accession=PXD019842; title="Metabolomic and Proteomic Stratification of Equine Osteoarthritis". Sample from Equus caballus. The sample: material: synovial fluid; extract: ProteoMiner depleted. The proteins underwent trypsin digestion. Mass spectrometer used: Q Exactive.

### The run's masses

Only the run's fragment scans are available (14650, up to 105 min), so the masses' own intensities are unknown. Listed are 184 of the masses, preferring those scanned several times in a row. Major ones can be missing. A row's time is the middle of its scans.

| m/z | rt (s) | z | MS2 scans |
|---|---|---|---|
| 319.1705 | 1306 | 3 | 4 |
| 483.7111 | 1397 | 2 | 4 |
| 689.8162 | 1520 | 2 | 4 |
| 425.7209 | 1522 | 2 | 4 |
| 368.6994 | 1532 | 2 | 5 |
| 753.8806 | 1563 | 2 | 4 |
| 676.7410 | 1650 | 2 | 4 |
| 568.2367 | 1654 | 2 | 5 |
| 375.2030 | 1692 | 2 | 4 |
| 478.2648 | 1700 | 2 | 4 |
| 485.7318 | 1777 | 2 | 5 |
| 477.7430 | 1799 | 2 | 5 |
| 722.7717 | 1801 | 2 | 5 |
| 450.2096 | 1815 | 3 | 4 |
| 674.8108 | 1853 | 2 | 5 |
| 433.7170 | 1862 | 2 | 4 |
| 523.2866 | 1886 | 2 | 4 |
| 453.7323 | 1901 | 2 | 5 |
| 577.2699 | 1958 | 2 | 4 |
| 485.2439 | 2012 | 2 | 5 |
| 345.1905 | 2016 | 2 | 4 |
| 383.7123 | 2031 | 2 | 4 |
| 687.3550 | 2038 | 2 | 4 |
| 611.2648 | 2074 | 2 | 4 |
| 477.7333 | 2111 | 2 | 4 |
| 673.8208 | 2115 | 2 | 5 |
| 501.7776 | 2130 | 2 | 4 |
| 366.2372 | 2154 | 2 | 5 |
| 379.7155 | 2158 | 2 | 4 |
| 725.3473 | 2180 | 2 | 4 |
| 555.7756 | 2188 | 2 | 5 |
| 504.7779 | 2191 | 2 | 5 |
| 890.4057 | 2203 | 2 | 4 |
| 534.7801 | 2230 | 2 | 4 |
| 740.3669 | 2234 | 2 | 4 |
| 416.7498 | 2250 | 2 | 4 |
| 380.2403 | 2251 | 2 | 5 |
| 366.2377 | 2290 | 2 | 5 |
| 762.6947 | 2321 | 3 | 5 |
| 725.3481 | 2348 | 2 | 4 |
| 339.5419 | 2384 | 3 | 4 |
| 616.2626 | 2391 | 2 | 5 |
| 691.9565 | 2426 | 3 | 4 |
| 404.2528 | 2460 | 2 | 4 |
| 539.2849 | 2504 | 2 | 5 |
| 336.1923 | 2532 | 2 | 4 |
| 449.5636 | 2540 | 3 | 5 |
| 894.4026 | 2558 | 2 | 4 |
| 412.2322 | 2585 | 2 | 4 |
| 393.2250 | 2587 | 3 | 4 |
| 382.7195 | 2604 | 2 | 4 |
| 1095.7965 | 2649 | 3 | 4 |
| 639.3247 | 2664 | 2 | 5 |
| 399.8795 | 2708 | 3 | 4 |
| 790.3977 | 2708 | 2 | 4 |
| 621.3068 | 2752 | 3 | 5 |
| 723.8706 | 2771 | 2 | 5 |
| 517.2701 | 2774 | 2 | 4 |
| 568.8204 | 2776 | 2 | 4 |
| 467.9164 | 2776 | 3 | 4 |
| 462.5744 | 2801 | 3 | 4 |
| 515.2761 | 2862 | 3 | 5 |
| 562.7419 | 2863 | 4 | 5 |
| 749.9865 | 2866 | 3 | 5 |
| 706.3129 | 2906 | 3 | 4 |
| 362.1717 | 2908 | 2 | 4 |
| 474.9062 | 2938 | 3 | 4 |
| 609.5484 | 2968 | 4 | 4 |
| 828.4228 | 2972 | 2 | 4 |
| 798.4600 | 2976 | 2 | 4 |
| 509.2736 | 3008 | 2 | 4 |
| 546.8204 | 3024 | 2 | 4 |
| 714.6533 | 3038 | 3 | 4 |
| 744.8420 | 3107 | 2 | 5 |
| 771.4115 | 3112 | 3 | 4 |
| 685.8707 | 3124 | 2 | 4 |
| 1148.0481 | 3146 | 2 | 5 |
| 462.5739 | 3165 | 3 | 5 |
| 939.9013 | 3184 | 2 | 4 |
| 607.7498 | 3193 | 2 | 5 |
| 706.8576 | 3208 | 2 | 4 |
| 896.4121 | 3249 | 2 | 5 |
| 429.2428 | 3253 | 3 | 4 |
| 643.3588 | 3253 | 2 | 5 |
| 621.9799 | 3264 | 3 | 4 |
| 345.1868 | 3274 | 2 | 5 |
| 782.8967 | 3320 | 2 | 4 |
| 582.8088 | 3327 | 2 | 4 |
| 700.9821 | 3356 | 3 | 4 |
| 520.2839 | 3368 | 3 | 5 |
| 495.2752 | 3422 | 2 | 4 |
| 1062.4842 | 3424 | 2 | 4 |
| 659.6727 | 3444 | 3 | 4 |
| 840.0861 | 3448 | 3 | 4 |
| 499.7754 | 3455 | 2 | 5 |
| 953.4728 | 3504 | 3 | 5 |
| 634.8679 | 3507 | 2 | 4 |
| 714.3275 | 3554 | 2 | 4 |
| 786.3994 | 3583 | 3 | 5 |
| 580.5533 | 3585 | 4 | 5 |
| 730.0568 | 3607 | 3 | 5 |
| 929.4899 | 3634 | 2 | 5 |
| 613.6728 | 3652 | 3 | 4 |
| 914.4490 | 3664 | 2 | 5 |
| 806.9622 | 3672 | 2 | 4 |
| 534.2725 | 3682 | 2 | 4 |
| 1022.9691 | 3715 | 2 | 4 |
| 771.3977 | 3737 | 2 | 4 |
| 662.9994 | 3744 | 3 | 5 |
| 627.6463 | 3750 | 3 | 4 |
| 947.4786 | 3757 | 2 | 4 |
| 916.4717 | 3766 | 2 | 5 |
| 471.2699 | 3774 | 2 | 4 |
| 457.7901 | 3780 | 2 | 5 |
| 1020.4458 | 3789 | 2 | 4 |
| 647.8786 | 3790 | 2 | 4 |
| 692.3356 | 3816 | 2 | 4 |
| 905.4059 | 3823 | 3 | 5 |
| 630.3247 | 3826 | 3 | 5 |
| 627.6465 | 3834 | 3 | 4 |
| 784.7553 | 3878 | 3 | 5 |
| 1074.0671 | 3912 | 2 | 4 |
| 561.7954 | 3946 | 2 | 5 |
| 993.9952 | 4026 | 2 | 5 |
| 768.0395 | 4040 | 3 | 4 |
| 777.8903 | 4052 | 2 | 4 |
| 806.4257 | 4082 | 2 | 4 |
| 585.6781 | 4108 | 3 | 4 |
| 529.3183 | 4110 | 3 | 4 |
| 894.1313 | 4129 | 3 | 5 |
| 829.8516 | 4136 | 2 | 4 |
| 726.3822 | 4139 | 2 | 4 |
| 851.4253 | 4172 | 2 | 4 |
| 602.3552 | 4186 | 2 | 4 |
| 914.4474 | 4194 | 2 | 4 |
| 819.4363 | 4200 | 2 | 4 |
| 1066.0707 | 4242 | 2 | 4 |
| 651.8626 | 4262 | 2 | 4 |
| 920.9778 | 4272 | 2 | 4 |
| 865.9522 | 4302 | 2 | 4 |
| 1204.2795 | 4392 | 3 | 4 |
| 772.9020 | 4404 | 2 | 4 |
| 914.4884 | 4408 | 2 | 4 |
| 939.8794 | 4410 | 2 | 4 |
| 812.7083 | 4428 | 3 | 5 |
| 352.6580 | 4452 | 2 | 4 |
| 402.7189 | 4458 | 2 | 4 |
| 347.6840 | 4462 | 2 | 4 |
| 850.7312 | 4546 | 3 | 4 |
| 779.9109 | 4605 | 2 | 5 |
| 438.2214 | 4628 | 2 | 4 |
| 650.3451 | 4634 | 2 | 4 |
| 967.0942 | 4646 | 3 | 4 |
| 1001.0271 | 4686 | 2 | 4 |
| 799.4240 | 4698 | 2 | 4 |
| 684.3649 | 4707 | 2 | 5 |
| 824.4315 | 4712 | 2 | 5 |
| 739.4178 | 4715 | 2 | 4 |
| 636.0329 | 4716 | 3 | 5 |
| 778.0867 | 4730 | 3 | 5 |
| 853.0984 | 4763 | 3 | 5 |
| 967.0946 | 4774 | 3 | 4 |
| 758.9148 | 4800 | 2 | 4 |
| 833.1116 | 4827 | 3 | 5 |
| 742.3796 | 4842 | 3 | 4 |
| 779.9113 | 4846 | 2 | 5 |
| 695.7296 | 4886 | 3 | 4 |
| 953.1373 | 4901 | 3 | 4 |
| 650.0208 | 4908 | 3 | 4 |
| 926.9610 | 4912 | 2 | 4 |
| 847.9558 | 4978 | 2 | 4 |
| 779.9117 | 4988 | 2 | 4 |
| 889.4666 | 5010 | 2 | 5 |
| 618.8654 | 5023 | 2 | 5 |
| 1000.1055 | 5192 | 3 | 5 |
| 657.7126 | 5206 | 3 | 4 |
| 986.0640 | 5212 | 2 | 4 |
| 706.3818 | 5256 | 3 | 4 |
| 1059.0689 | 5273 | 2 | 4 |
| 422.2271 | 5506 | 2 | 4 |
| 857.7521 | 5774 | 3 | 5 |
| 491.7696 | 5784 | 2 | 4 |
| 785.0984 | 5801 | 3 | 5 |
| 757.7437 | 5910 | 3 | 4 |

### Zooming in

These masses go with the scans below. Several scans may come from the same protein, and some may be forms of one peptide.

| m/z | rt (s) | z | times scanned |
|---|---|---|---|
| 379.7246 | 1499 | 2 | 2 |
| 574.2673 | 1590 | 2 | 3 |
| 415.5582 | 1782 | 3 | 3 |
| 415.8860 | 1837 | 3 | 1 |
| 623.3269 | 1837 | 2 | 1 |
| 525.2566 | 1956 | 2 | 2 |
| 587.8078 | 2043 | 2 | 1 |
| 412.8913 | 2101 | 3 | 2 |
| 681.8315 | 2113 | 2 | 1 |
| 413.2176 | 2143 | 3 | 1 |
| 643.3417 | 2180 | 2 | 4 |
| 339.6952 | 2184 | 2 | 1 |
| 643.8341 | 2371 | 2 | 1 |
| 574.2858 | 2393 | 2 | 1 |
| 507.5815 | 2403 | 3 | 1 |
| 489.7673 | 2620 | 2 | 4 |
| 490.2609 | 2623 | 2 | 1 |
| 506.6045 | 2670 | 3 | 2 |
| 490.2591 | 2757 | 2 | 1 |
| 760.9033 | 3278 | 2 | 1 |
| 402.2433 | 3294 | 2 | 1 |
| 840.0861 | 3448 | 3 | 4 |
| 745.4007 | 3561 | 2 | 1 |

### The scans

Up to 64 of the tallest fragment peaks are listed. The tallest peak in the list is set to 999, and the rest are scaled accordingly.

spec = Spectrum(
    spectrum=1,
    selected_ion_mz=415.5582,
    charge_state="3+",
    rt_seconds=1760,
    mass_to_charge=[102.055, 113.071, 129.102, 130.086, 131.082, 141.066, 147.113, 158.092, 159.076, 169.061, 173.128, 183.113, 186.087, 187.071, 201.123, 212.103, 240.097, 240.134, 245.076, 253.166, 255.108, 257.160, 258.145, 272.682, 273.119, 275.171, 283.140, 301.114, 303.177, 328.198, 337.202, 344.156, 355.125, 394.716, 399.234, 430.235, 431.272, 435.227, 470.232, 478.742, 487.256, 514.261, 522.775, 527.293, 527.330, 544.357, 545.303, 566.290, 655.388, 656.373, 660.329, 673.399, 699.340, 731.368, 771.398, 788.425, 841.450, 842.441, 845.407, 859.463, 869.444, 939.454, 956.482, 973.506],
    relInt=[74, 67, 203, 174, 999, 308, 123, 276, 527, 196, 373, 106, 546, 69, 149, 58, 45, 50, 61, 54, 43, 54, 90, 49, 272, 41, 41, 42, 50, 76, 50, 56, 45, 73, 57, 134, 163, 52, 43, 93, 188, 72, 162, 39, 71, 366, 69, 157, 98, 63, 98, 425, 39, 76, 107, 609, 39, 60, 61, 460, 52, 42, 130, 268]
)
Peptide: ISANADELRQK
Estimated probability: 0.99
Could also be: nothing close
Source protein: Apolipoprotein A-IV (APOA4, A0A5F5PEE6)
Ion assignments:
* 102.055 = E immonium
* 129.102 = y1-H2O
* 130.086 = y1-NH3
* 131.082 = int(SA-CO)
* 141.066 = int(SA-H2O)
* 147.113 = y1
* 158.092 = int(AN-CO)
* 159.076 = int(SA)
* 173.128 = a2
* 183.113 = b2-H2O
* 186.087 = int(AN)
* 187.071 = int(AD)
* 201.123 = b2
* 245.076 = int(DE)
* 255.108 = int(SAN-H2O)
* 257.160 = y2-H2O
* 258.145 = y2-NH3
* 272.682 = y4++
* 273.119 = int(SAN)
* 275.171 = y2
* 301.114 = int(NAD)
* 328.198 = y5-H2O++
* 337.202 = y5++
* 344.156 = int(SANA)
* 394.716 = y6++
* 399.234 = int(ELR)
* 430.235 = y7++
* 431.272 = y3
* 478.742 = y8-NH3++
* 487.256 = y8++
* 514.261 = y9-NH3++
* 522.775 = y9++
* 527.293 = int(ELRQ)
* 527.330 = y4-NH3
* 544.357 = y4
* 566.290 = y10++
* 655.388 = y5-H2O
* 656.373 = y5-NH3
* 673.399 = y5
* 771.398 = y6-NH3
* 788.425 = y6
* 841.450 = y7-H2O
* 842.441 = y7-NH3
* 859.463 = y7
* 956.482 = y8-NH3
* 973.506 = y8

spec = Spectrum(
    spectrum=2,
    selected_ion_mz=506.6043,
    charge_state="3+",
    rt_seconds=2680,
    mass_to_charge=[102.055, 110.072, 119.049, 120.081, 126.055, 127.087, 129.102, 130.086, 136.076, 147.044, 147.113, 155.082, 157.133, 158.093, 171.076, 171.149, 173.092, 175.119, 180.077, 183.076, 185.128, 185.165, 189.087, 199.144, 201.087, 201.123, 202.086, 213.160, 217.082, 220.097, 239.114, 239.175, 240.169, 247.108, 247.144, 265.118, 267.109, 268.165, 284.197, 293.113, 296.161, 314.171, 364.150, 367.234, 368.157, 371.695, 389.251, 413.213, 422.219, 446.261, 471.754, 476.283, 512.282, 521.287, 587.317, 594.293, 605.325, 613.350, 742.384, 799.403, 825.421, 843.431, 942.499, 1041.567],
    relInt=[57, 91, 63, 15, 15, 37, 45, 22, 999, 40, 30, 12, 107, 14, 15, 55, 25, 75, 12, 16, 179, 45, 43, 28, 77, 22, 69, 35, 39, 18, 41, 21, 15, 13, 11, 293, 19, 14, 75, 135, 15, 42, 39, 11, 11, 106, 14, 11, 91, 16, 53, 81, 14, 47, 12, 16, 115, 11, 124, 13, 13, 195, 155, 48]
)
Peptide: YEALVVTHESTIR
Estimated probability: 0.99
Could also be: nothing close
Source protein: Fibrinogen gamma chain (FGG, F6W2Y1)
Ion assignments:
* 102.055 = E immonium
* 110.072 = H immonium
* 136.076 = Y immonium
* 157.133 = int(AL-CO)
* 158.093 = y1-NH3
* 171.076 = int(ST-H2O)
* 171.149 = int(VV-CO)
* 173.092 = int(EA-CO)
* 175.119 = y1
* 183.076 = int(EA-H2O)
* 185.128 = int(AL)
* 185.165 = int(LV-CO)
* 189.087 = int(ST)
* 199.144 = int(VV)
* 201.087 = int(EA)
* 201.123 = int(VT)
* 213.160 = int(LV)
* 217.082 = int(ES)
* 239.114 = int(TH)
* 265.118 = a2
* 267.109 = int(HE)
* 284.197 = int(ALV)
* 293.113 = b2
* 296.161 = int(EAL-H2O)
* 314.171 = int(EAL)
* 364.150 = b3
* 368.157 = int(THE)
* 371.695 = y6++
* 389.251 = y3
* 413.213 = y7-H2O++
* 422.219 = y7++
* 471.754 = y8++
* 476.283 = y4
* 512.282 = y9-H2O++
* 521.287 = y9++
* 587.317 = y5-H2O
* 605.325 = y5
* 613.350 = y11++
* 742.384 = y6
* 825.421 = y7-H2O
* 843.431 = y7
* 942.499 = y8
* 1041.567 = y9

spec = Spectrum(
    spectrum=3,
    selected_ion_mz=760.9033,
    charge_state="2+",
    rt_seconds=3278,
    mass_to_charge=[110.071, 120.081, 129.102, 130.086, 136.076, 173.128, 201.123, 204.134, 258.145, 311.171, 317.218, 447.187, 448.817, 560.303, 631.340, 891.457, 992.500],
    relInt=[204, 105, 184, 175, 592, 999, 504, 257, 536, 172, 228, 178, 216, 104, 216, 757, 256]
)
Peptide: not identified

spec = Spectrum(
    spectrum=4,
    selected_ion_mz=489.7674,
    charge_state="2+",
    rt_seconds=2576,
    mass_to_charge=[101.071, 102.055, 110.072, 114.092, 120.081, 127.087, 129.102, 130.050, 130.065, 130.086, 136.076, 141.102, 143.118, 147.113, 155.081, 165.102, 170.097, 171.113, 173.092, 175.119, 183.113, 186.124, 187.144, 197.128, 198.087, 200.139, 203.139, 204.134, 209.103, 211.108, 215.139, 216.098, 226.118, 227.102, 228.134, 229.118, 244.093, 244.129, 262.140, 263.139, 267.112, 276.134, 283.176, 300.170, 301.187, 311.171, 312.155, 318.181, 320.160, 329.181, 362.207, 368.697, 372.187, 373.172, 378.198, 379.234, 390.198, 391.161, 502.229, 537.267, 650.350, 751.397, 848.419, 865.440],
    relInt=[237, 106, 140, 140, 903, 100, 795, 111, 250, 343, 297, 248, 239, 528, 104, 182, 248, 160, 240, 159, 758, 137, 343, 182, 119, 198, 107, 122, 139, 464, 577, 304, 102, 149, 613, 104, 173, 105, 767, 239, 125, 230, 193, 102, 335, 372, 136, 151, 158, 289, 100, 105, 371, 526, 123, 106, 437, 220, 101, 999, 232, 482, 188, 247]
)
Peptide: LNTLFQDK
Estimated probability: 0.99
Could also be: nothing close
Source protein: Apolipoprotein A-IV (APOA4, A0A5F5PEE6)
Ion assignments:
* 101.071 = Q immonium
* 120.081 = F immonium
* 129.102 = y1-H2O
* 130.086 = y1-NH3
* 147.113 = y1
* 187.144 = int(TL-CO)
* 197.128 = int(TL-H2O)
* 198.087 = int(NT-H2O)
* 200.139 = a2
* 211.108 = b2-NH3
* 215.139 = int(TL)
* 216.098 = int(NT)
* 228.134 = b2
* 244.093 = int(QD)
* 244.129 = y2-H2O
* 262.140 = y2
* 276.134 = int(FQ)
* 301.187 = a3
* 311.171 = b3-H2O
* 312.155 = b3-NH3
* 329.181 = b3
* 362.207 = int(TLF)
* 372.187 = y3-H2O
* 373.172 = y3-NH3
* 390.198 = y3
* 391.161 = int(FQD)
* 537.267 = y4
* 650.350 = y5
* 751.397 = y6
* 848.419 = y7-NH3
* 865.440 = y7

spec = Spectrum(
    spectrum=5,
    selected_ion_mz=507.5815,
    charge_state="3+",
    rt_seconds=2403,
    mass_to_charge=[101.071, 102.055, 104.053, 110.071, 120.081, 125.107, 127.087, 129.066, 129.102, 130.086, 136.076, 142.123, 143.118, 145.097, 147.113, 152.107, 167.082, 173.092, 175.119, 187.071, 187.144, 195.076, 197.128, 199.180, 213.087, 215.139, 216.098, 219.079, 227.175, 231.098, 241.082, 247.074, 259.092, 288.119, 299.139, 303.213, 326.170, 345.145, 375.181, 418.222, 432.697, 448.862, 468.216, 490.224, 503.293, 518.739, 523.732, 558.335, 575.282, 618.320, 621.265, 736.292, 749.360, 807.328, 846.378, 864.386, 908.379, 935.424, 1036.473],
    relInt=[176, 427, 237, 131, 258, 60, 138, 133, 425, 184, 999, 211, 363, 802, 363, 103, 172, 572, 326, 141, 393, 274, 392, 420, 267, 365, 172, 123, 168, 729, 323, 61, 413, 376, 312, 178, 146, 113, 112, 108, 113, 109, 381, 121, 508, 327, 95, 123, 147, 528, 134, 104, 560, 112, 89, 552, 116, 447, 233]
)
Peptide: EEILTADMDAERK
Estimated probability: 0.99
Could also be: nothing close
Source protein: Complement factor I (CFI, A0A9L0RE17)
Ion assignments:
* 102.055 = a1
* 104.053 = M immonium
* 129.102 = y1-H2O
* 130.086 = y1-NH3
* 145.097 = int(TA-CO)
* 147.113 = y1
* 173.092 = int(TA)
* 187.071 = int(AD)
* 187.144 = int(LT-CO)
* 197.128 = int(LT-H2O)
* 199.180 = int(IL-CO)
* 215.139 = int(LT)
* 219.079 = int(DM-CO)
* 227.175 = int(IL)
* 231.098 = a2
* 241.082 = b2-H2O
* 247.074 = int(DM)
* 259.092 = b2
* 288.119 = int(TAD)
* 303.213 = y2
* 375.181 = y6++
* 432.697 = y7++
* 468.216 = y8++
* 503.293 = y4
* 518.739 = y9++
* 575.282 = y10++
* 618.320 = y5
* 749.360 = y6
* 846.378 = y7-H2O
* 864.386 = y7
* 935.424 = y8
* 1036.473 = y9

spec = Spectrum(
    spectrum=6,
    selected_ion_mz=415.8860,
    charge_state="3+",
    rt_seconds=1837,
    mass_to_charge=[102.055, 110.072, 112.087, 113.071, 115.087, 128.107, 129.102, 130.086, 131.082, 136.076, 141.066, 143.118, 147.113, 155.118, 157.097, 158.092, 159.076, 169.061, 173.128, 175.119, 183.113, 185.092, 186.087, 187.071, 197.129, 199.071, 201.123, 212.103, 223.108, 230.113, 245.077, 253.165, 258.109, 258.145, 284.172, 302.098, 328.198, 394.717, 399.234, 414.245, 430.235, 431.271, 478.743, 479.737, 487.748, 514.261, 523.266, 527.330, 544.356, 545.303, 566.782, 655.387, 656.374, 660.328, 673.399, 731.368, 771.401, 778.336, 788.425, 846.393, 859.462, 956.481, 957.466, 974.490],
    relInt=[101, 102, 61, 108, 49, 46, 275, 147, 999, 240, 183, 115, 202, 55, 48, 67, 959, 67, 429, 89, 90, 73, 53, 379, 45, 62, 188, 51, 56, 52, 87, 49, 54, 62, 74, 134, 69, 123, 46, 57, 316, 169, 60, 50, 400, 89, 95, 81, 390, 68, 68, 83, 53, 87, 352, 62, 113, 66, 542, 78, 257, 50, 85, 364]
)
Compared with scan 1, the neutral mass is about 0.98 Da heavier. Recurring here: scan 1's y1, y3, y4, y5, y6, y6++, y7 and y7++. Shifted by that mass, divided by the ion's charge: that scan's y8 to 974.490, y8++ to 487.748, y9++ to 523.266, y10++ to 566.782.
Peptide: ISAN[Deamidated]ADELRQK
Estimated probability: 0.99
Could also be: nothing close
Source protein: Apolipoprotein A-IV (APOA4, A0A5F5PEE6)
Ion assignments:
* 102.055 = E immonium
* 112.087 = R-NH3 immonium
* 129.102 = y1-H2O
* 130.086 = y1-NH3
* 131.082 = int(SA-CO)
* 141.066 = int(SA-H2O)
* 147.113 = y1
* 159.076 = int(SA)
* 173.128 = a2
* 183.113 = b2-H2O
* 187.071 = int(AN[Deamidated])
* 201.123 = b2
* 245.077 = int(DE)
* 258.109 = int(AN[Deamidated]A)
* 258.145 = y2-NH3
* 302.098 = int(N[Deamidated]AD)
* 328.198 = y5-H2O++
* 394.717 = y6++
* 399.234 = int(ELR)
* 414.245 = y3-NH3
* 430.235 = y7++
* 431.271 = y3
* 478.743 = y8-H2O++
* 487.748 = y8++
* 514.261 = y9-H2O++
* 523.266 = y9++
* 527.330 = y4-NH3
* 544.356 = y4
* 566.782 = y10++
* 655.387 = y5-H2O
* 656.374 = y5-NH3
* 673.399 = y5
* 771.401 = y6-NH3
* 788.425 = y6
* 859.462 = y7
* 956.481 = y8-H2O
* 957.466 = y8-NH3
* 974.490 = y8

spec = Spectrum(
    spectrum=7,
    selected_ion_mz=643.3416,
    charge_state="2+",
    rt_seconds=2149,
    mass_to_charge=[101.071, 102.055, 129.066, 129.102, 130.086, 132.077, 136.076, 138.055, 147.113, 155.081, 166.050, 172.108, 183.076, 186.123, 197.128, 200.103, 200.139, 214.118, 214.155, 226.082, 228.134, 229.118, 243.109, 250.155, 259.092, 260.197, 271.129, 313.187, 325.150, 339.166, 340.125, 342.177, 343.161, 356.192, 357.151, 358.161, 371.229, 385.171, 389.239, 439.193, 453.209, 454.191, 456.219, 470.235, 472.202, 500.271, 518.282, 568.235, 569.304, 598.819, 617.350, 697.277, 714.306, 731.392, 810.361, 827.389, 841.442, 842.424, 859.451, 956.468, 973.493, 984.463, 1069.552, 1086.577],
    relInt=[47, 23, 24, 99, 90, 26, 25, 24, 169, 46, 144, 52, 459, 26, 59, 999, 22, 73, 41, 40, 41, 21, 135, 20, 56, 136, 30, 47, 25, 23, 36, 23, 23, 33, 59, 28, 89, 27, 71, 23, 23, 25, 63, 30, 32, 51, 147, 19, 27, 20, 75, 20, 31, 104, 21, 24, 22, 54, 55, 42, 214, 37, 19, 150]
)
Peptide: AQINQNVEELK
Estimated probability: 0.99
Could also be: nothing close
Source protein: Apolipoprotein A-IV (APOA4, A0A5F5PEE6)
Ion assignments:
* 101.071 = Q immonium
* 102.055 = E immonium
* 129.102 = y1-H2O
* 130.086 = y1-NH3
* 147.113 = y1
* 172.108 = a2
* 183.076 = b2-NH3
* 186.123 = int(NV-CO)
* 200.103 = b2
* 200.139 = int(IN-CO)
* 214.118 = int(NV)
* 228.134 = int(IN)
* 229.118 = int(VE)
* 243.109 = int(NQ)
* 259.092 = int(EE)
* 260.197 = y2
* 313.187 = b3
* 325.150 = int(NVE-H2O)
* 342.177 = int(QNV)
* 343.161 = int(NVE)
* 356.192 = int(QIN)
* 357.151 = int(NQN)
* 358.161 = int(VEE)
* 371.229 = y3-H2O
* 389.239 = y3
* 456.219 = int(NQNV)
* 470.235 = int(INQN)
* 472.202 = int(NVEE)
* 500.271 = y4-H2O
* 518.282 = y4
* 598.819 = y10-H2O++
* 617.350 = y5
* 731.392 = y6
* 841.442 = y7-H2O
* 842.424 = y7-NH3
* 859.451 = y7
* 956.468 = y8-NH3
* 973.493 = y8
* 1069.552 = y9-NH3
* 1086.577 = y9

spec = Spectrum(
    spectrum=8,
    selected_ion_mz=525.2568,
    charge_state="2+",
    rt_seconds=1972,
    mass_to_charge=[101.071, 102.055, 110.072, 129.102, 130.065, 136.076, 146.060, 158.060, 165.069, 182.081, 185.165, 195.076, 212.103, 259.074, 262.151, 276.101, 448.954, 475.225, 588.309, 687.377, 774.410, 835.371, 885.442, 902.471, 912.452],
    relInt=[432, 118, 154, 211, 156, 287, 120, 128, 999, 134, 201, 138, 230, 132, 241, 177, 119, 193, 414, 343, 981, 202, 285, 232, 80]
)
Peptide: M[Oxidation]QSVLRDNA
Estimated probability: 0.99
Could also be: nothing close
Source protein: Apolipoprotein A-IV (APOA4, A0A5F5PEE6)
Ion assignments:
* 101.071 = Q immonium
* 212.103 = b2-CH4SO
* 259.074 = b2-NH3
* 276.101 = b2
* 475.225 = y4
* 588.309 = y5
* 687.377 = y6
* 774.410 = y7
* 885.442 = y8-NH3
* 902.471 = y8

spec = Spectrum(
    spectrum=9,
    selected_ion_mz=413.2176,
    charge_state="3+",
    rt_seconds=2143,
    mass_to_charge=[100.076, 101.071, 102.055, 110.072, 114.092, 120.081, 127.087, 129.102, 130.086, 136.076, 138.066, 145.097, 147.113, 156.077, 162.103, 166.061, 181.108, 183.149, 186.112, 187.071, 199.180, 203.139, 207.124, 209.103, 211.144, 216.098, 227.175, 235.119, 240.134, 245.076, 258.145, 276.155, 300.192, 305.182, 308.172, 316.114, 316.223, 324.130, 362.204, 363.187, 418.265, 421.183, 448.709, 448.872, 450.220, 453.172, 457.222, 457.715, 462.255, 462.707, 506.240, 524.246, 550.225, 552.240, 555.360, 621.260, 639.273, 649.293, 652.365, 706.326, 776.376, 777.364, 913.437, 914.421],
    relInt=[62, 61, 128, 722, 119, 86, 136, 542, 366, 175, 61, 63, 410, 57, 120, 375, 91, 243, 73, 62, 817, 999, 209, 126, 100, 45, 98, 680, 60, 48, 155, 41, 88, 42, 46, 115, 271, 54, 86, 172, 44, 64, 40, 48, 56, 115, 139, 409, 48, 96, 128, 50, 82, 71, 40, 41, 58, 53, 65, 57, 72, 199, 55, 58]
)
Peptide: LLPHADEVSQ[Deamidated]K
Estimated probability: 0.99
Could also be: nothing close
Source protein: Apolipoprotein A-IV (APOA4, A0A5F5PEE6)
Ion assignments:
* 102.055 = E immonium
* 110.072 = H immonium
* 129.102 = y1-H2O
* 130.086 = y1-NH3
* 147.113 = y1
* 199.180 = a2
* 227.175 = b2
* 258.145 = y2-H2O
* 276.155 = y2
* 316.114 = int(ADE)
* 324.130 = int(HAD)
* 363.187 = y3
* 421.183 = int(PHAD)
* 448.709 = y8-H2O++
* 453.172 = int(HADE)
* 457.715 = y8++
* 462.255 = y4
* 506.240 = y9++
* 550.225 = int(PHADE)
* 649.293 = int(PHADEV)
* 706.326 = y6
* 777.364 = y7
* 914.421 = y8

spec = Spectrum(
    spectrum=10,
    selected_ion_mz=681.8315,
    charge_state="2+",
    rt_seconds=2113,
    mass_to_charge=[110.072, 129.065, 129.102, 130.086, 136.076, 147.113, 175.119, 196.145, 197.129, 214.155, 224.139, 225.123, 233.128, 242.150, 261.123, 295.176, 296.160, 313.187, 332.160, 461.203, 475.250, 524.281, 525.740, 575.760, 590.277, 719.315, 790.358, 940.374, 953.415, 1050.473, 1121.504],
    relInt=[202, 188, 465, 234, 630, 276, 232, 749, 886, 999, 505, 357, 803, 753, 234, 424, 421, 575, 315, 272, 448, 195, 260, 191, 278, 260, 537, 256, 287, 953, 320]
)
Peptide: QLAPYAEDAQEK
Estimated probability: 0.99
Could also be: nothing close
Source protein: Apolipoprotein A-IV (APOA4, A0A5F5PEE6)
Ion assignments:
* 129.102 = y1-H2O
* 130.086 = y1-NH3
* 136.076 = Y immonium
* 147.113 = y1
* 214.155 = a2
* 224.139 = b2-H2O
* 225.123 = b2-NH3
* 233.128 = int(PY-CO)
* 242.150 = b2
* 261.123 = int(PY)
* 295.176 = b3-H2O
* 296.160 = b3-NH3
* 313.187 = b3
* 332.160 = int(APY)
* 461.203 = int(PYAE)
* 475.250 = y4
* 525.740 = y9++
* 590.277 = y5
* 719.315 = y6
* 790.358 = y7
* 953.415 = y8
* 1050.473 = y9
* 1121.504 = y10

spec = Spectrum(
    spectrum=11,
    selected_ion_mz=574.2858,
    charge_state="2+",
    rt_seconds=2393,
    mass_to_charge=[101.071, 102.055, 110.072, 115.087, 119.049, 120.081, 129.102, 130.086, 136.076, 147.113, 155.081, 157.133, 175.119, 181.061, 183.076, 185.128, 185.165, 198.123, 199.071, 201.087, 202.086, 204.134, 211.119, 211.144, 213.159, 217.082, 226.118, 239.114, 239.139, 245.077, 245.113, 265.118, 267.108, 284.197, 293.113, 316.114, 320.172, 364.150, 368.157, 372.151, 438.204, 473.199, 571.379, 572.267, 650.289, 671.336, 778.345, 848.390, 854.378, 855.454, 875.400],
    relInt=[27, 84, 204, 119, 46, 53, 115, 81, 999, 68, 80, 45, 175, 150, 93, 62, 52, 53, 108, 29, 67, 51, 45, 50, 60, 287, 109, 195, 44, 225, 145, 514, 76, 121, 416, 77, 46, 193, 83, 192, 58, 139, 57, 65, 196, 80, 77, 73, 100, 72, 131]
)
Relative to scan 2, the neutral mass is about 370.23 Da lighter. The peaks in common include scan 2's b2 and b3. Moved by the same mass: that scan's y6 to 372.151 (y3 here), y7 to 473.199 (y4 here), y8 to 572.267 (y5 here), y9 to 671.336 (y6 here).
Peptide: YEALVVTHES
Estimated probability: 0.99
Could also be: nothing close
Source protein: Fibrinogen gamma chain (FGG, F6W2Y1)
Ion assignments:
* 102.055 = E immonium
* 110.072 = H immonium
* 136.076 = Y immonium
* 157.133 = int(AL-CO)
* 183.076 = int(EA-H2O)
* 185.128 = int(AL)
* 185.165 = int(LV-CO)
* 201.087 = int(EA)
* 211.119 = int(TH-CO)
* 213.159 = int(LV)
* 217.082 = y2-H2O
* 239.114 = int(TH)
* 265.118 = a2
* 267.108 = int(HE)
* 284.197 = int(ALV)
* 293.113 = b2
* 364.150 = b3
* 368.157 = int(THE)
* 372.151 = y3
* 473.199 = y4
* 572.267 = y5
* 671.336 = y6
* 855.454 = y8

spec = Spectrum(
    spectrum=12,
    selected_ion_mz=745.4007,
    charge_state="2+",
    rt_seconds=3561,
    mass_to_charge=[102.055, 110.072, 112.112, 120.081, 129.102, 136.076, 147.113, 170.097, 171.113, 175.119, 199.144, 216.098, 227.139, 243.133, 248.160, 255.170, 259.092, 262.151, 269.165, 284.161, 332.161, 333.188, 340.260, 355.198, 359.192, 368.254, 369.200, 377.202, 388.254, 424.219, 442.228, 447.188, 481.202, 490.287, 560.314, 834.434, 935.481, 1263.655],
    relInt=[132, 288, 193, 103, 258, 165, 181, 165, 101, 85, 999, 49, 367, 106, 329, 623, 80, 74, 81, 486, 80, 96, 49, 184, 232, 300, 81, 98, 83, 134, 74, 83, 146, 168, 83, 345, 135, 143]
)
Peptide: [Delta:H(2)C(2)]-SLGASLTPYADQLK
Estimated probability: 0.85
Could also be: nothing close
Source protein: Apolipoprotein A-IV (APOA4, A0A5F5PEE6)
Ion assignments:
* 129.102 = y1-H2O
* 136.076 = Y immonium
* 147.113 = y1
* 171.113 = int(LG)
* 199.144 = a2
* 216.098 = int(GAS)
* 227.139 = b2
* 284.161 = b3
* 332.161 = int(PYA)
* 355.198 = b4
* 388.254 = y3
* 424.219 = b5-H2O
* 442.228 = b5
* 447.188 = int(PYAD)
* 834.434 = y7
* 935.481 = y8
* 1263.655 = y12

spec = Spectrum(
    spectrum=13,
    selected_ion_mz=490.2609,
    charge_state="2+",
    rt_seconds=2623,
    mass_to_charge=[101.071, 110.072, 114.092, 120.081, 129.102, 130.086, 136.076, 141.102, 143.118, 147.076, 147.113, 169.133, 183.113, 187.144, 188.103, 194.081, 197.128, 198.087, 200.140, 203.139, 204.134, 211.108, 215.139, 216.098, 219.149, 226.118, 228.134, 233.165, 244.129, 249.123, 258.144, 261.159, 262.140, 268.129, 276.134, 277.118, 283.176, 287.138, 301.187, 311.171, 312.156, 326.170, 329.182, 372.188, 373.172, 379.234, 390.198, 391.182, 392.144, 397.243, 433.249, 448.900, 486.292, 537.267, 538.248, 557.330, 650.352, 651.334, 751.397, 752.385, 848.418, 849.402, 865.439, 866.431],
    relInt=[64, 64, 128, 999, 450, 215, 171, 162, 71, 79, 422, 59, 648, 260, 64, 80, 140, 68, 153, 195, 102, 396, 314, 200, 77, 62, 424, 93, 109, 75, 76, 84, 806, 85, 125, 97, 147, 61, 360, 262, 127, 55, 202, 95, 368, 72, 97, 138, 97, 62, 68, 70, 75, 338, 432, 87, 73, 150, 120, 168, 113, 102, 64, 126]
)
Relative to scan 4, the neutral mass is about 0.99 Da heavier. Shared peaks include that scan's b2, b3, y1 and y2. Moved by the same mass: that scan's y3 to 391.182, y4 to 538.248, y5 to 651.334, y6 to 752.385, y7 to 866.431.
Peptide: LNTLFQ[Deamidated]DK
Estimated probability: 0.90
Could also be: nothing close
Source protein: Apolipoprotein A-IV (APOA4, A0A5F5PEE6)
Ion assignments:
* 120.081 = F immonium
* 129.102 = y1-H2O
* 130.086 = y1-NH3
* 147.113 = y1
* 187.144 = int(TL-CO)
* 188.103 = int(NT-CO)
* 197.128 = int(TL-H2O)
* 198.087 = int(NT-H2O)
* 200.140 = a2
* 211.108 = b2-NH3
* 215.139 = int(TL)
* 216.098 = int(NT)
* 228.134 = b2
* 233.165 = int(LF-CO)
* 244.129 = y2-H2O
* 249.123 = int(FQ[Deamidated]-CO)
* 261.159 = int(LF)
* 262.140 = y2
* 277.118 = int(FQ[Deamidated])
* 301.187 = a3
* 311.171 = b3-H2O
* 312.156 = b3-NH3
* 326.170 = y5++
* 329.182 = b3
* 373.172 = y3-H2O
* 391.182 = y3
* 392.144 = int(FQ[Deamidated]D)
* 538.248 = y4
* 651.334 = y5
* 752.385 = y6
* 848.418 = y7-H2O
* 849.402 = y7-NH3
* 866.431 = y7

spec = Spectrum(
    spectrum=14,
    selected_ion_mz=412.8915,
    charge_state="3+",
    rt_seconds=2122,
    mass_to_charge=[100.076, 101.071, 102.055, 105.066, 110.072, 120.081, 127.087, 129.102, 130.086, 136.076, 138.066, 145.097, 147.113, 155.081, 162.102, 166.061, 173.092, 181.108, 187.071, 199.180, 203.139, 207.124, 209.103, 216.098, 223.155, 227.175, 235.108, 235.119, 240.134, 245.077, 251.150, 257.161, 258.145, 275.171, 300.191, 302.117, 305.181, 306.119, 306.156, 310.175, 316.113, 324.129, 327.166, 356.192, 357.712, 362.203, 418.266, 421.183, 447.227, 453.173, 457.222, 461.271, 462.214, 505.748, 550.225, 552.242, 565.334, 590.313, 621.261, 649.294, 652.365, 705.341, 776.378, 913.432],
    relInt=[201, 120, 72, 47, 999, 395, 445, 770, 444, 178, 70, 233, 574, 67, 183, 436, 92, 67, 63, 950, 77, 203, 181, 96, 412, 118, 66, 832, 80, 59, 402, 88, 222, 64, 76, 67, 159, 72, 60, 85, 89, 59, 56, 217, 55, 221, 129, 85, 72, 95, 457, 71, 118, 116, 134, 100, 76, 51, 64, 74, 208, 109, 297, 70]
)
Compared with scan 9, the neutral mass is about 0.98 Da lighter. Shared peaks include scan 9's b2 and y1. Moved by the same mass: that scan's y2 to 275.171, y3 to 362.203, y4 to 461.271, y6 to 705.341, y7 to 776.378.
Peptide: LLPHADEVSQK
Estimated probability: 0.99
Could also be: nothing close
Source protein: Apolipoprotein A-IV (APOA4, A0A5F5PEE6)
Ion assignments:
* 101.071 = Q immonium
* 102.055 = E immonium
* 110.072 = H immonium
* 129.102 = y1-H2O
* 130.086 = y1-NH3
* 147.113 = y1
* 173.092 = y3-NH3++
* 199.180 = a2
* 227.175 = b2
* 257.161 = y2-H2O
* 258.145 = y2-NH3
* 275.171 = y2
* 306.156 = int(PHA)
* 316.113 = int(ADE)
* 324.129 = int(HAD)
* 362.203 = y3
* 421.183 = int(PHAD)
* 453.173 = int(HADE)
* 457.222 = y8++
* 461.271 = y4
* 505.748 = y9++
* 550.225 = int(PHADE)
* 590.313 = y5
* 649.294 = int(PHADEV)
* 705.341 = y6
* 776.378 = y7
* 913.432 = y8

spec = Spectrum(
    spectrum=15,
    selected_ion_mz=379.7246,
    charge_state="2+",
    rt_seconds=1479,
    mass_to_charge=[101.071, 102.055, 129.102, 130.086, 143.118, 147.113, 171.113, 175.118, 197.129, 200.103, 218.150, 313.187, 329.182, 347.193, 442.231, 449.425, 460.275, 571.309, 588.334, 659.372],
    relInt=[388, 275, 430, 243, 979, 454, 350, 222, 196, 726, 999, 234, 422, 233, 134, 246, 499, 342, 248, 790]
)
Peptide: VAQLEAK
Estimated probability: 0.99
Could also be: nothing close
Source protein: Fibrinogen gamma chain (FGG, F6W2Y1)
Ion assignments:
* 101.071 = Q immonium
* 102.055 = E immonium
* 129.102 = y1-H2O
* 130.086 = y1-NH3
* 143.118 = a2
* 147.113 = y1
* 171.113 = b2
* 200.103 = int(AQ)
* 218.150 = y2
* 313.187 = int(AQL)
* 329.182 = y3-H2O
* 347.193 = y3
* 442.231 = int(AQLE)
* 460.275 = y4
* 571.309 = y5-NH3
* 588.334 = y5
* 659.372 = y6

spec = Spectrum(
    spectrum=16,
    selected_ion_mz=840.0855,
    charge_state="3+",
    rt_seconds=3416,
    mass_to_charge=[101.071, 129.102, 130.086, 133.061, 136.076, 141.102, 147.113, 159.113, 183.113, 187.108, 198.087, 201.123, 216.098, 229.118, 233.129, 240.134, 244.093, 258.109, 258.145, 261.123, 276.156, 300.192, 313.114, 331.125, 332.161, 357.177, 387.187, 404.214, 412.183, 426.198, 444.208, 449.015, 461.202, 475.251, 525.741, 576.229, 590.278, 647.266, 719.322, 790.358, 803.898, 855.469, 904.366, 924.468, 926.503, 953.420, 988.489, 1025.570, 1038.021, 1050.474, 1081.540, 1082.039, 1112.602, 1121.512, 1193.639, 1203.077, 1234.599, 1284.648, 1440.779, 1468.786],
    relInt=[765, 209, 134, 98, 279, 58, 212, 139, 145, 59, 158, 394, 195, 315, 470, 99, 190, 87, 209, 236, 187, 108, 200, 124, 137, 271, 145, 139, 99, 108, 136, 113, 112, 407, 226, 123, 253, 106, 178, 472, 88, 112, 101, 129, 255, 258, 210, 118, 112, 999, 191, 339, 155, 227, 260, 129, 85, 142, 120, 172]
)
Against scan 10, the neutral mass is about 1155.59 Da heavier. The peaks in common include scan 10's y4, y5, y6, y7, y8, y9, y9++ and y10. Moved by the same mass: scan 10's b3 to 1468.786 (b13 here).
Peptide: IDQSVEQLRSQLAPYAEDAQEK
Estimated probability: 0.99
Could also be: nothing close
Source protein: Apolipoprotein A-IV (APOA4, A0A5F5PEE6)
Ion assignments:
* 101.071 = Q immonium
* 129.102 = y1-H2O
* 130.086 = y1-NH3
* 136.076 = Y immonium
* 147.113 = y1
* 159.113 = int(SV-CO)
* 187.108 = int(SV)
* 198.087 = int(QS-H2O)
* 201.123 = a2
* 216.098 = int(QS)
* 229.118 = b2
* 233.129 = int(PY-CO)
* 244.093 = int(DQ)
* 258.109 = int(EQ)
* 258.145 = y2-H2O
* 261.123 = int(PY)
* 276.156 = y2
* 313.114 = int(DQS-H2O)
* 331.125 = int(DQS)
* 332.161 = int(APY)
* 357.177 = b3
* 387.187 = y3-NH3
* 404.214 = y3
* 426.198 = b4-H2O
* 444.208 = b4
* 461.202 = int(PYAE)
* 475.251 = y4
* 525.741 = y9++
* 576.229 = int(PYAED)
* 590.278 = y5
* 647.266 = int(PYAEDA)
* 719.322 = y6
* 790.358 = y7
* 953.420 = y8
* 988.489 = y17++
* 1038.021 = y18++
* 1050.474 = y9
* 1081.540 = y19++
* 1082.039 = y19++ isotope
* 1121.512 = y10
* 1203.077 = y21++
* 1234.599 = y11
* 1284.648 = b11
* 1440.779 = a13
* 1468.786 = b13

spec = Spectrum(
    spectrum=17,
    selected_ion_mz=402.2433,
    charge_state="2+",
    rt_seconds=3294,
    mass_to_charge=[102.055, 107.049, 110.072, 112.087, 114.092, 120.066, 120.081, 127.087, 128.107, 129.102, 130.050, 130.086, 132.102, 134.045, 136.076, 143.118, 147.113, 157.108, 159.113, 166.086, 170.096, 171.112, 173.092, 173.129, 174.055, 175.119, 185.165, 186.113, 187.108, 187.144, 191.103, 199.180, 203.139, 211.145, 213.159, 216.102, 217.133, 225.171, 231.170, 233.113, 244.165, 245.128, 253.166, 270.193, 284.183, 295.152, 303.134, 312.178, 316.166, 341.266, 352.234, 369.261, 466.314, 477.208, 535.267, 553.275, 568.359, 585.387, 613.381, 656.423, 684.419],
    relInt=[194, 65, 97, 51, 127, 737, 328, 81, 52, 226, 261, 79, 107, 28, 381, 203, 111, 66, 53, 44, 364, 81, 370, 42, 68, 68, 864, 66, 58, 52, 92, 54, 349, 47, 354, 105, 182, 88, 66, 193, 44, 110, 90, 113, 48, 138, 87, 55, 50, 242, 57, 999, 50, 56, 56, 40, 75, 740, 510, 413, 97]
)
Peptide: RLVPFAT
Estimated probability: 0.95
Could also be: nothing close
Source protein: Apolipoprotein A-IV (APOA4, A0A5F5PEE6)
Ion assignments:
* 102.055 = y1-H2O
* 112.087 = R-NH3 immonium
* 120.066 = y1
* 120.081 = F immonium
* 173.092 = y2-H2O
* 191.103 = y2
* 253.166 = b2-NH3
* 270.193 = b2
* 316.166 = int(PFA)
* 341.266 = a3
* 352.234 = b3-NH3
* 369.261 = b3
* 466.314 = b4
* 585.387 = a5
* 613.381 = b5
* 656.423 = a6
* 684.419 = b6

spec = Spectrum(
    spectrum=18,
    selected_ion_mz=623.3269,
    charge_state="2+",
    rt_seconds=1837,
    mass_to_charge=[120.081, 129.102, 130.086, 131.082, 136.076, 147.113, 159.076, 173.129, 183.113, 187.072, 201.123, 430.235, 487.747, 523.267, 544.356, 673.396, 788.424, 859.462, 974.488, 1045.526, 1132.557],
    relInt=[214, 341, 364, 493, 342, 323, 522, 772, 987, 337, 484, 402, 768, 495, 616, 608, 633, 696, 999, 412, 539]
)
Same neutral mass as scan 6, in a different charge state and at about the same time. The peaks in common include scan 6's y4, y5, y6, y7, y7++, y8, y8++ and y9++.
Peptide: ISAN[Deamidated]ADELRQK
Estimated probability: 0.99
Could also be: nothing close
Source protein: Apolipoprotein A-IV (APOA4, A0A5F5PEE6)
Ion assignments:
* 129.102 = y1-H2O
* 130.086 = y1-NH3
* 131.082 = int(SA-CO)
* 147.113 = y1
* 159.076 = int(SA)
* 173.129 = a2
* 183.113 = b2-H2O
* 187.072 = int(AN[Deamidated])
* 201.123 = b2
* 430.235 = y7++
* 487.747 = y8++
* 523.267 = y9++
* 544.356 = y4
* 673.396 = y5
* 788.424 = y6
* 859.462 = y7
* 974.488 = y8
* 1045.526 = y9
* 1132.557 = y10

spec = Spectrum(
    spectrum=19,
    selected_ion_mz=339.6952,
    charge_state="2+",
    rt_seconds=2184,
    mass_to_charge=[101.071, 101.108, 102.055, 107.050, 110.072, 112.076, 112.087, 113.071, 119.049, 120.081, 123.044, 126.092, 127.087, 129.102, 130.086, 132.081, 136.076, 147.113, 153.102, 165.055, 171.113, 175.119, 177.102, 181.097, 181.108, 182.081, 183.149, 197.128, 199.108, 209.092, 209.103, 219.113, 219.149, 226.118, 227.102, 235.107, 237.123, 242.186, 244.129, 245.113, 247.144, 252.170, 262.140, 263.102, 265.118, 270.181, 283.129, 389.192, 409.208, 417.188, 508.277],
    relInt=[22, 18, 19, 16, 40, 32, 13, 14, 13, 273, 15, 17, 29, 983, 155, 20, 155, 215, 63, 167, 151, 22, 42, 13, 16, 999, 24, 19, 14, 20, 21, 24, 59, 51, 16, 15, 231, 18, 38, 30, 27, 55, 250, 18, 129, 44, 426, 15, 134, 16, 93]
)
Peptide: VAVVAGY
Estimated probability: 0.65
Could also be: nothing close
Source protein: Adenosylhomocysteinase (F6VIG9), if the peptide is right
Ion assignments:
* 136.076 = Y immonium
* 153.102 = b2-H2O
* 171.113 = b2
* 182.081 = y1
* 242.186 = a3
* 252.170 = b3-H2O
* 270.181 = b3
* 409.208 = y4
* 508.277 = y5

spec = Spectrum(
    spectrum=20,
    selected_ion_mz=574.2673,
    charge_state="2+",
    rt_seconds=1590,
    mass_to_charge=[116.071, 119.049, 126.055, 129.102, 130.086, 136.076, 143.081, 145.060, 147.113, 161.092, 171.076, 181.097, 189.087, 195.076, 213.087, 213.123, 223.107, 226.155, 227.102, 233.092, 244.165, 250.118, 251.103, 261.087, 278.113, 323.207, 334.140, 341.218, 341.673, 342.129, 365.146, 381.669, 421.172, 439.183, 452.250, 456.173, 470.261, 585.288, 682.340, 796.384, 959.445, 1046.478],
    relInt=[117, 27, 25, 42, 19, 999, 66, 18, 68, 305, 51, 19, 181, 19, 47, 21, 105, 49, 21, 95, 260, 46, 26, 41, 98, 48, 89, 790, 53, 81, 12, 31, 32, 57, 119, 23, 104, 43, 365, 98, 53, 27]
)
Peptide: TSYNPDEPPK
Estimated probability: 0.99
Could also be: nothing close
Source protein: Fibrinogen gamma chain (FGG, F6W2Y1)
Ion assignments:
* 129.102 = y1-H2O
* 130.086 = y1-NH3
* 136.076 = Y immonium
* 147.113 = y1
* 161.092 = a2
* 171.076 = b2-H2O
* 189.087 = b2
* 213.087 = int(PD)
* 223.107 = int(SY-CO)
* 226.155 = y2-H2O
* 227.102 = int(EP)
* 233.092 = int(SY-H2O)
* 244.165 = y2
* 250.118 = int(YN-CO)
* 251.103 = int(SY)
* 278.113 = int(YN)
* 323.207 = y3-H2O
* 334.140 = b3-H2O
* 341.218 = y3
* 341.673 = y6++
* 342.129 = int(PDE)
* 365.146 = int(SYN)
* 439.183 = int(PDEP)
* 452.250 = y4-H2O
* 456.173 = int(NPDE)
* 470.261 = y4
* 585.288 = y5
* 682.340 = y6
* 796.384 = y7
* 959.445 = y8
* 1046.478 = y9

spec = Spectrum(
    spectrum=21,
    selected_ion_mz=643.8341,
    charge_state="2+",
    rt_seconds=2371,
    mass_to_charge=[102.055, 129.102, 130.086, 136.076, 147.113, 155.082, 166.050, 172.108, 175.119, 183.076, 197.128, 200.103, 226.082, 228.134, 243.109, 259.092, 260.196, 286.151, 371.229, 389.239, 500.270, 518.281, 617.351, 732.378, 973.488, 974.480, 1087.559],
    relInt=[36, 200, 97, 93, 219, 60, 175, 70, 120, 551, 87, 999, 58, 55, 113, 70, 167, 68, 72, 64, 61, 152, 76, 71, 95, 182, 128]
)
Relative to scan 7, this peptide measures about 0.99 Da heavier. Shared peaks include that scan's b2, y1, y2, y3, y4 and y5. Shifted by that mass: that scan's y6 to 732.378, y8 to 974.480, y9 to 1087.559.
Peptide: AQINQN[Deamidated]VEELK
Estimated probability: 0.90
Could also be: AQIN[Deamidated]QNVEELK, 0.05
Source protein: Apolipoprotein A-IV (APOA4, A0A5F5PEE6)
Ion assignments for the first candidate:
* 102.055 = E immonium
* 129.102 = y1-H2O
* 130.086 = y1-NH3
* 147.113 = y1
* 172.108 = a2
* 183.076 = b2-NH3
* 200.103 = b2
* 228.134 = int(IN)
* 243.109 = int(NQ)
* 259.092 = int(EE)
* 260.196 = y2
* 371.229 = y3-H2O
* 389.239 = y3
* 500.270 = y4-H2O
* 518.281 = y4
* 617.351 = y5
* 732.378 = y6
* 974.480 = y8
* 1087.559 = y9

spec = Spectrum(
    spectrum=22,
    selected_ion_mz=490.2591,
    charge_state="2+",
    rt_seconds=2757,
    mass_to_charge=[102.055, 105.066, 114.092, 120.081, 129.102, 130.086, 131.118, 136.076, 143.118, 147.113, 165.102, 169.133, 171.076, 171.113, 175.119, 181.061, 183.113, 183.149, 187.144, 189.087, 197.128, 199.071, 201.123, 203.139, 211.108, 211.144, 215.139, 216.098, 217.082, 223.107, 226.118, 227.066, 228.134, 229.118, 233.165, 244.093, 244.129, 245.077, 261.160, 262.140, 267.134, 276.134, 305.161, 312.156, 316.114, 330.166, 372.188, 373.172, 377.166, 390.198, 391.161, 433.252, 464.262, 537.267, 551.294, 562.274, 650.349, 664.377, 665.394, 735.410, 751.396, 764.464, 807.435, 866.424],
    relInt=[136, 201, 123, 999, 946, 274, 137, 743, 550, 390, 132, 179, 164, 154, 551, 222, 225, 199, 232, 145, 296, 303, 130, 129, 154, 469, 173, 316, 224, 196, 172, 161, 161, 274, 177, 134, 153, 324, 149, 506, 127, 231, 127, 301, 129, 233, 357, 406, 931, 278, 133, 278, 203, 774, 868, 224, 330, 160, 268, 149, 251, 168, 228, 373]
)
Same precursor as scan 13, but 2 min later. A modification may sit on another residue here, which would move the fragments between the two sites. Recurring here: that scan's y1, y2 and y7.
Peptide: LN[Deamidated]TLFQDK
Estimated probability: 0.99
Could also be: nothing close
Source protein: Apolipoprotein A-IV (APOA4, A0A5F5PEE6)
Ion assignments:
* 120.081 = F immonium
* 129.102 = y1-H2O
* 130.086 = y1-NH3
* 147.113 = y1
* 201.123 = a2
* 211.108 = b2-H2O
* 229.118 = b2
* 244.129 = y2-H2O
* 262.140 = y2
* 312.156 = b3-H2O
* 330.166 = b3
* 372.188 = y3-H2O
* 373.172 = y3-NH3
* 390.198 = y3
* 391.161 = int(FQD)
* 537.267 = y4
* 650.349 = y5
* 751.396 = y6
* 866.424 = y7

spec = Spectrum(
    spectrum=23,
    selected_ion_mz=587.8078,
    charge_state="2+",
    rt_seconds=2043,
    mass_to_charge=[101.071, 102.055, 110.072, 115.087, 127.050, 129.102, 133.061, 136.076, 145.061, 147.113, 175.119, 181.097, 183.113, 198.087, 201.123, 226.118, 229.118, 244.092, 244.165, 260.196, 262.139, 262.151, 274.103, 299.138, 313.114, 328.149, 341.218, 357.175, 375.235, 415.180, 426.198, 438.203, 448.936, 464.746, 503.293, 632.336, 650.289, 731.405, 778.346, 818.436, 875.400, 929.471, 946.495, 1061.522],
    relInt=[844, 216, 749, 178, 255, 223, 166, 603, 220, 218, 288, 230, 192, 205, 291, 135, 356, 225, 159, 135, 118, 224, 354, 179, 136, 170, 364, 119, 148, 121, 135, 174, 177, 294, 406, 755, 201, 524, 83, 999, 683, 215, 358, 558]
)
Peptide: IDQSVEQLRS
Estimated probability: 0.99
Could also be: nothing close
Source protein: Apolipoprotein A-IV (APOA4, A0A5F5PEE6)
Ion assignments:
* 101.071 = Q immonium
* 102.055 = E immonium
* 201.123 = a2
* 229.118 = b2
* 244.092 = int(DQ)
* 262.151 = y2
* 357.175 = b3
* 375.235 = y3
* 426.198 = b4-H2O
* 464.746 = y8-H2O++
* 503.293 = y4
* 632.336 = y5
* 731.405 = y6
* 818.436 = y7
* 929.471 = y8-NH3
* 946.495 = y8
* 1061.522 = y9

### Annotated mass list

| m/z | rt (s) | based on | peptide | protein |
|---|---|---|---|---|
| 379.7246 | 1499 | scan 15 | VAQLEAK | FGG |
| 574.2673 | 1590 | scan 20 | TSYNPDEPPK | FGG |
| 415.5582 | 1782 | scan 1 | ISANADELRQK | APOA4 |
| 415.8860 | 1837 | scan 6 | ISAN[Deamidated]ADELRQK | APOA4 |
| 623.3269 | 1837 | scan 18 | ISAN[Deamidated]ADELRQK | APOA4 |
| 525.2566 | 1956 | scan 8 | M[Oxidation]QSVLRDNA | APOA4 |
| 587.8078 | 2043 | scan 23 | IDQSVEQLRS | APOA4 |
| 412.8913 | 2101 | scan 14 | LLPHADEVSQK | APOA4 |
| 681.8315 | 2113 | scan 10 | QLAPYAEDAQEK | APOA4 |
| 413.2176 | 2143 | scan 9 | LLPHADEVSQ[Deamidated]K | APOA4 |
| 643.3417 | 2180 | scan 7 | AQINQNVEELK | APOA4 |
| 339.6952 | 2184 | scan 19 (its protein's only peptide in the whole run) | VAVVAGY (uncertain) | Adenosylhomocysteinase (F6VIG9), if the peptide is right (rests on one peptide) |
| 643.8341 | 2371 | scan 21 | AQINQN[Deamidated]VEELK (site uncertain) | APOA4 |
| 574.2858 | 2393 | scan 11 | YEALVVTHES | FGG |
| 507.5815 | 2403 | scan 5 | EEILTADMDAERK | CFI |
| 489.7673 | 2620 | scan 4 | LNTLFQDK | APOA4 |
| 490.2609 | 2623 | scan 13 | LNTLFQ[Deamidated]DK | APOA4 |
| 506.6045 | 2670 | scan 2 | YEALVVTHESTIR | FGG |
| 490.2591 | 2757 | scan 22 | LN[Deamidated]TLFQDK | APOA4 |
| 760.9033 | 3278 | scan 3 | unlabelled | - |
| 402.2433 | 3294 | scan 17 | RLVPFAT | APOA4 |
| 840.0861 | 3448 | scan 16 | IDQSVEQLRSQLAPYAEDAQEK | APOA4 |
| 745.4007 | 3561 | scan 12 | [Delta:H(2)C(2)]-SLGASLTPYADQLK | APOA4 |

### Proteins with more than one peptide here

- Scans 1, 4, 6, 7, 8, 9, 10, 12, 13, 14, 16, 17, 18, 21, 22 and 23: 10 peptides of Apolipoprotein A-IV (APOA4, A0A5F5PEE6). These scans cover residues 58-65, 79-85, 113-123, 164-172, 174-198, 212-233 and 256-266 of its 381 residues.
- Scans 2, 11, 15 and 20: 4 peptides of Fibrinogen gamma chain (FGG, F6W2Y1). These scans cover residues 92-101, 122-134 and 154-160 of its 444 residues.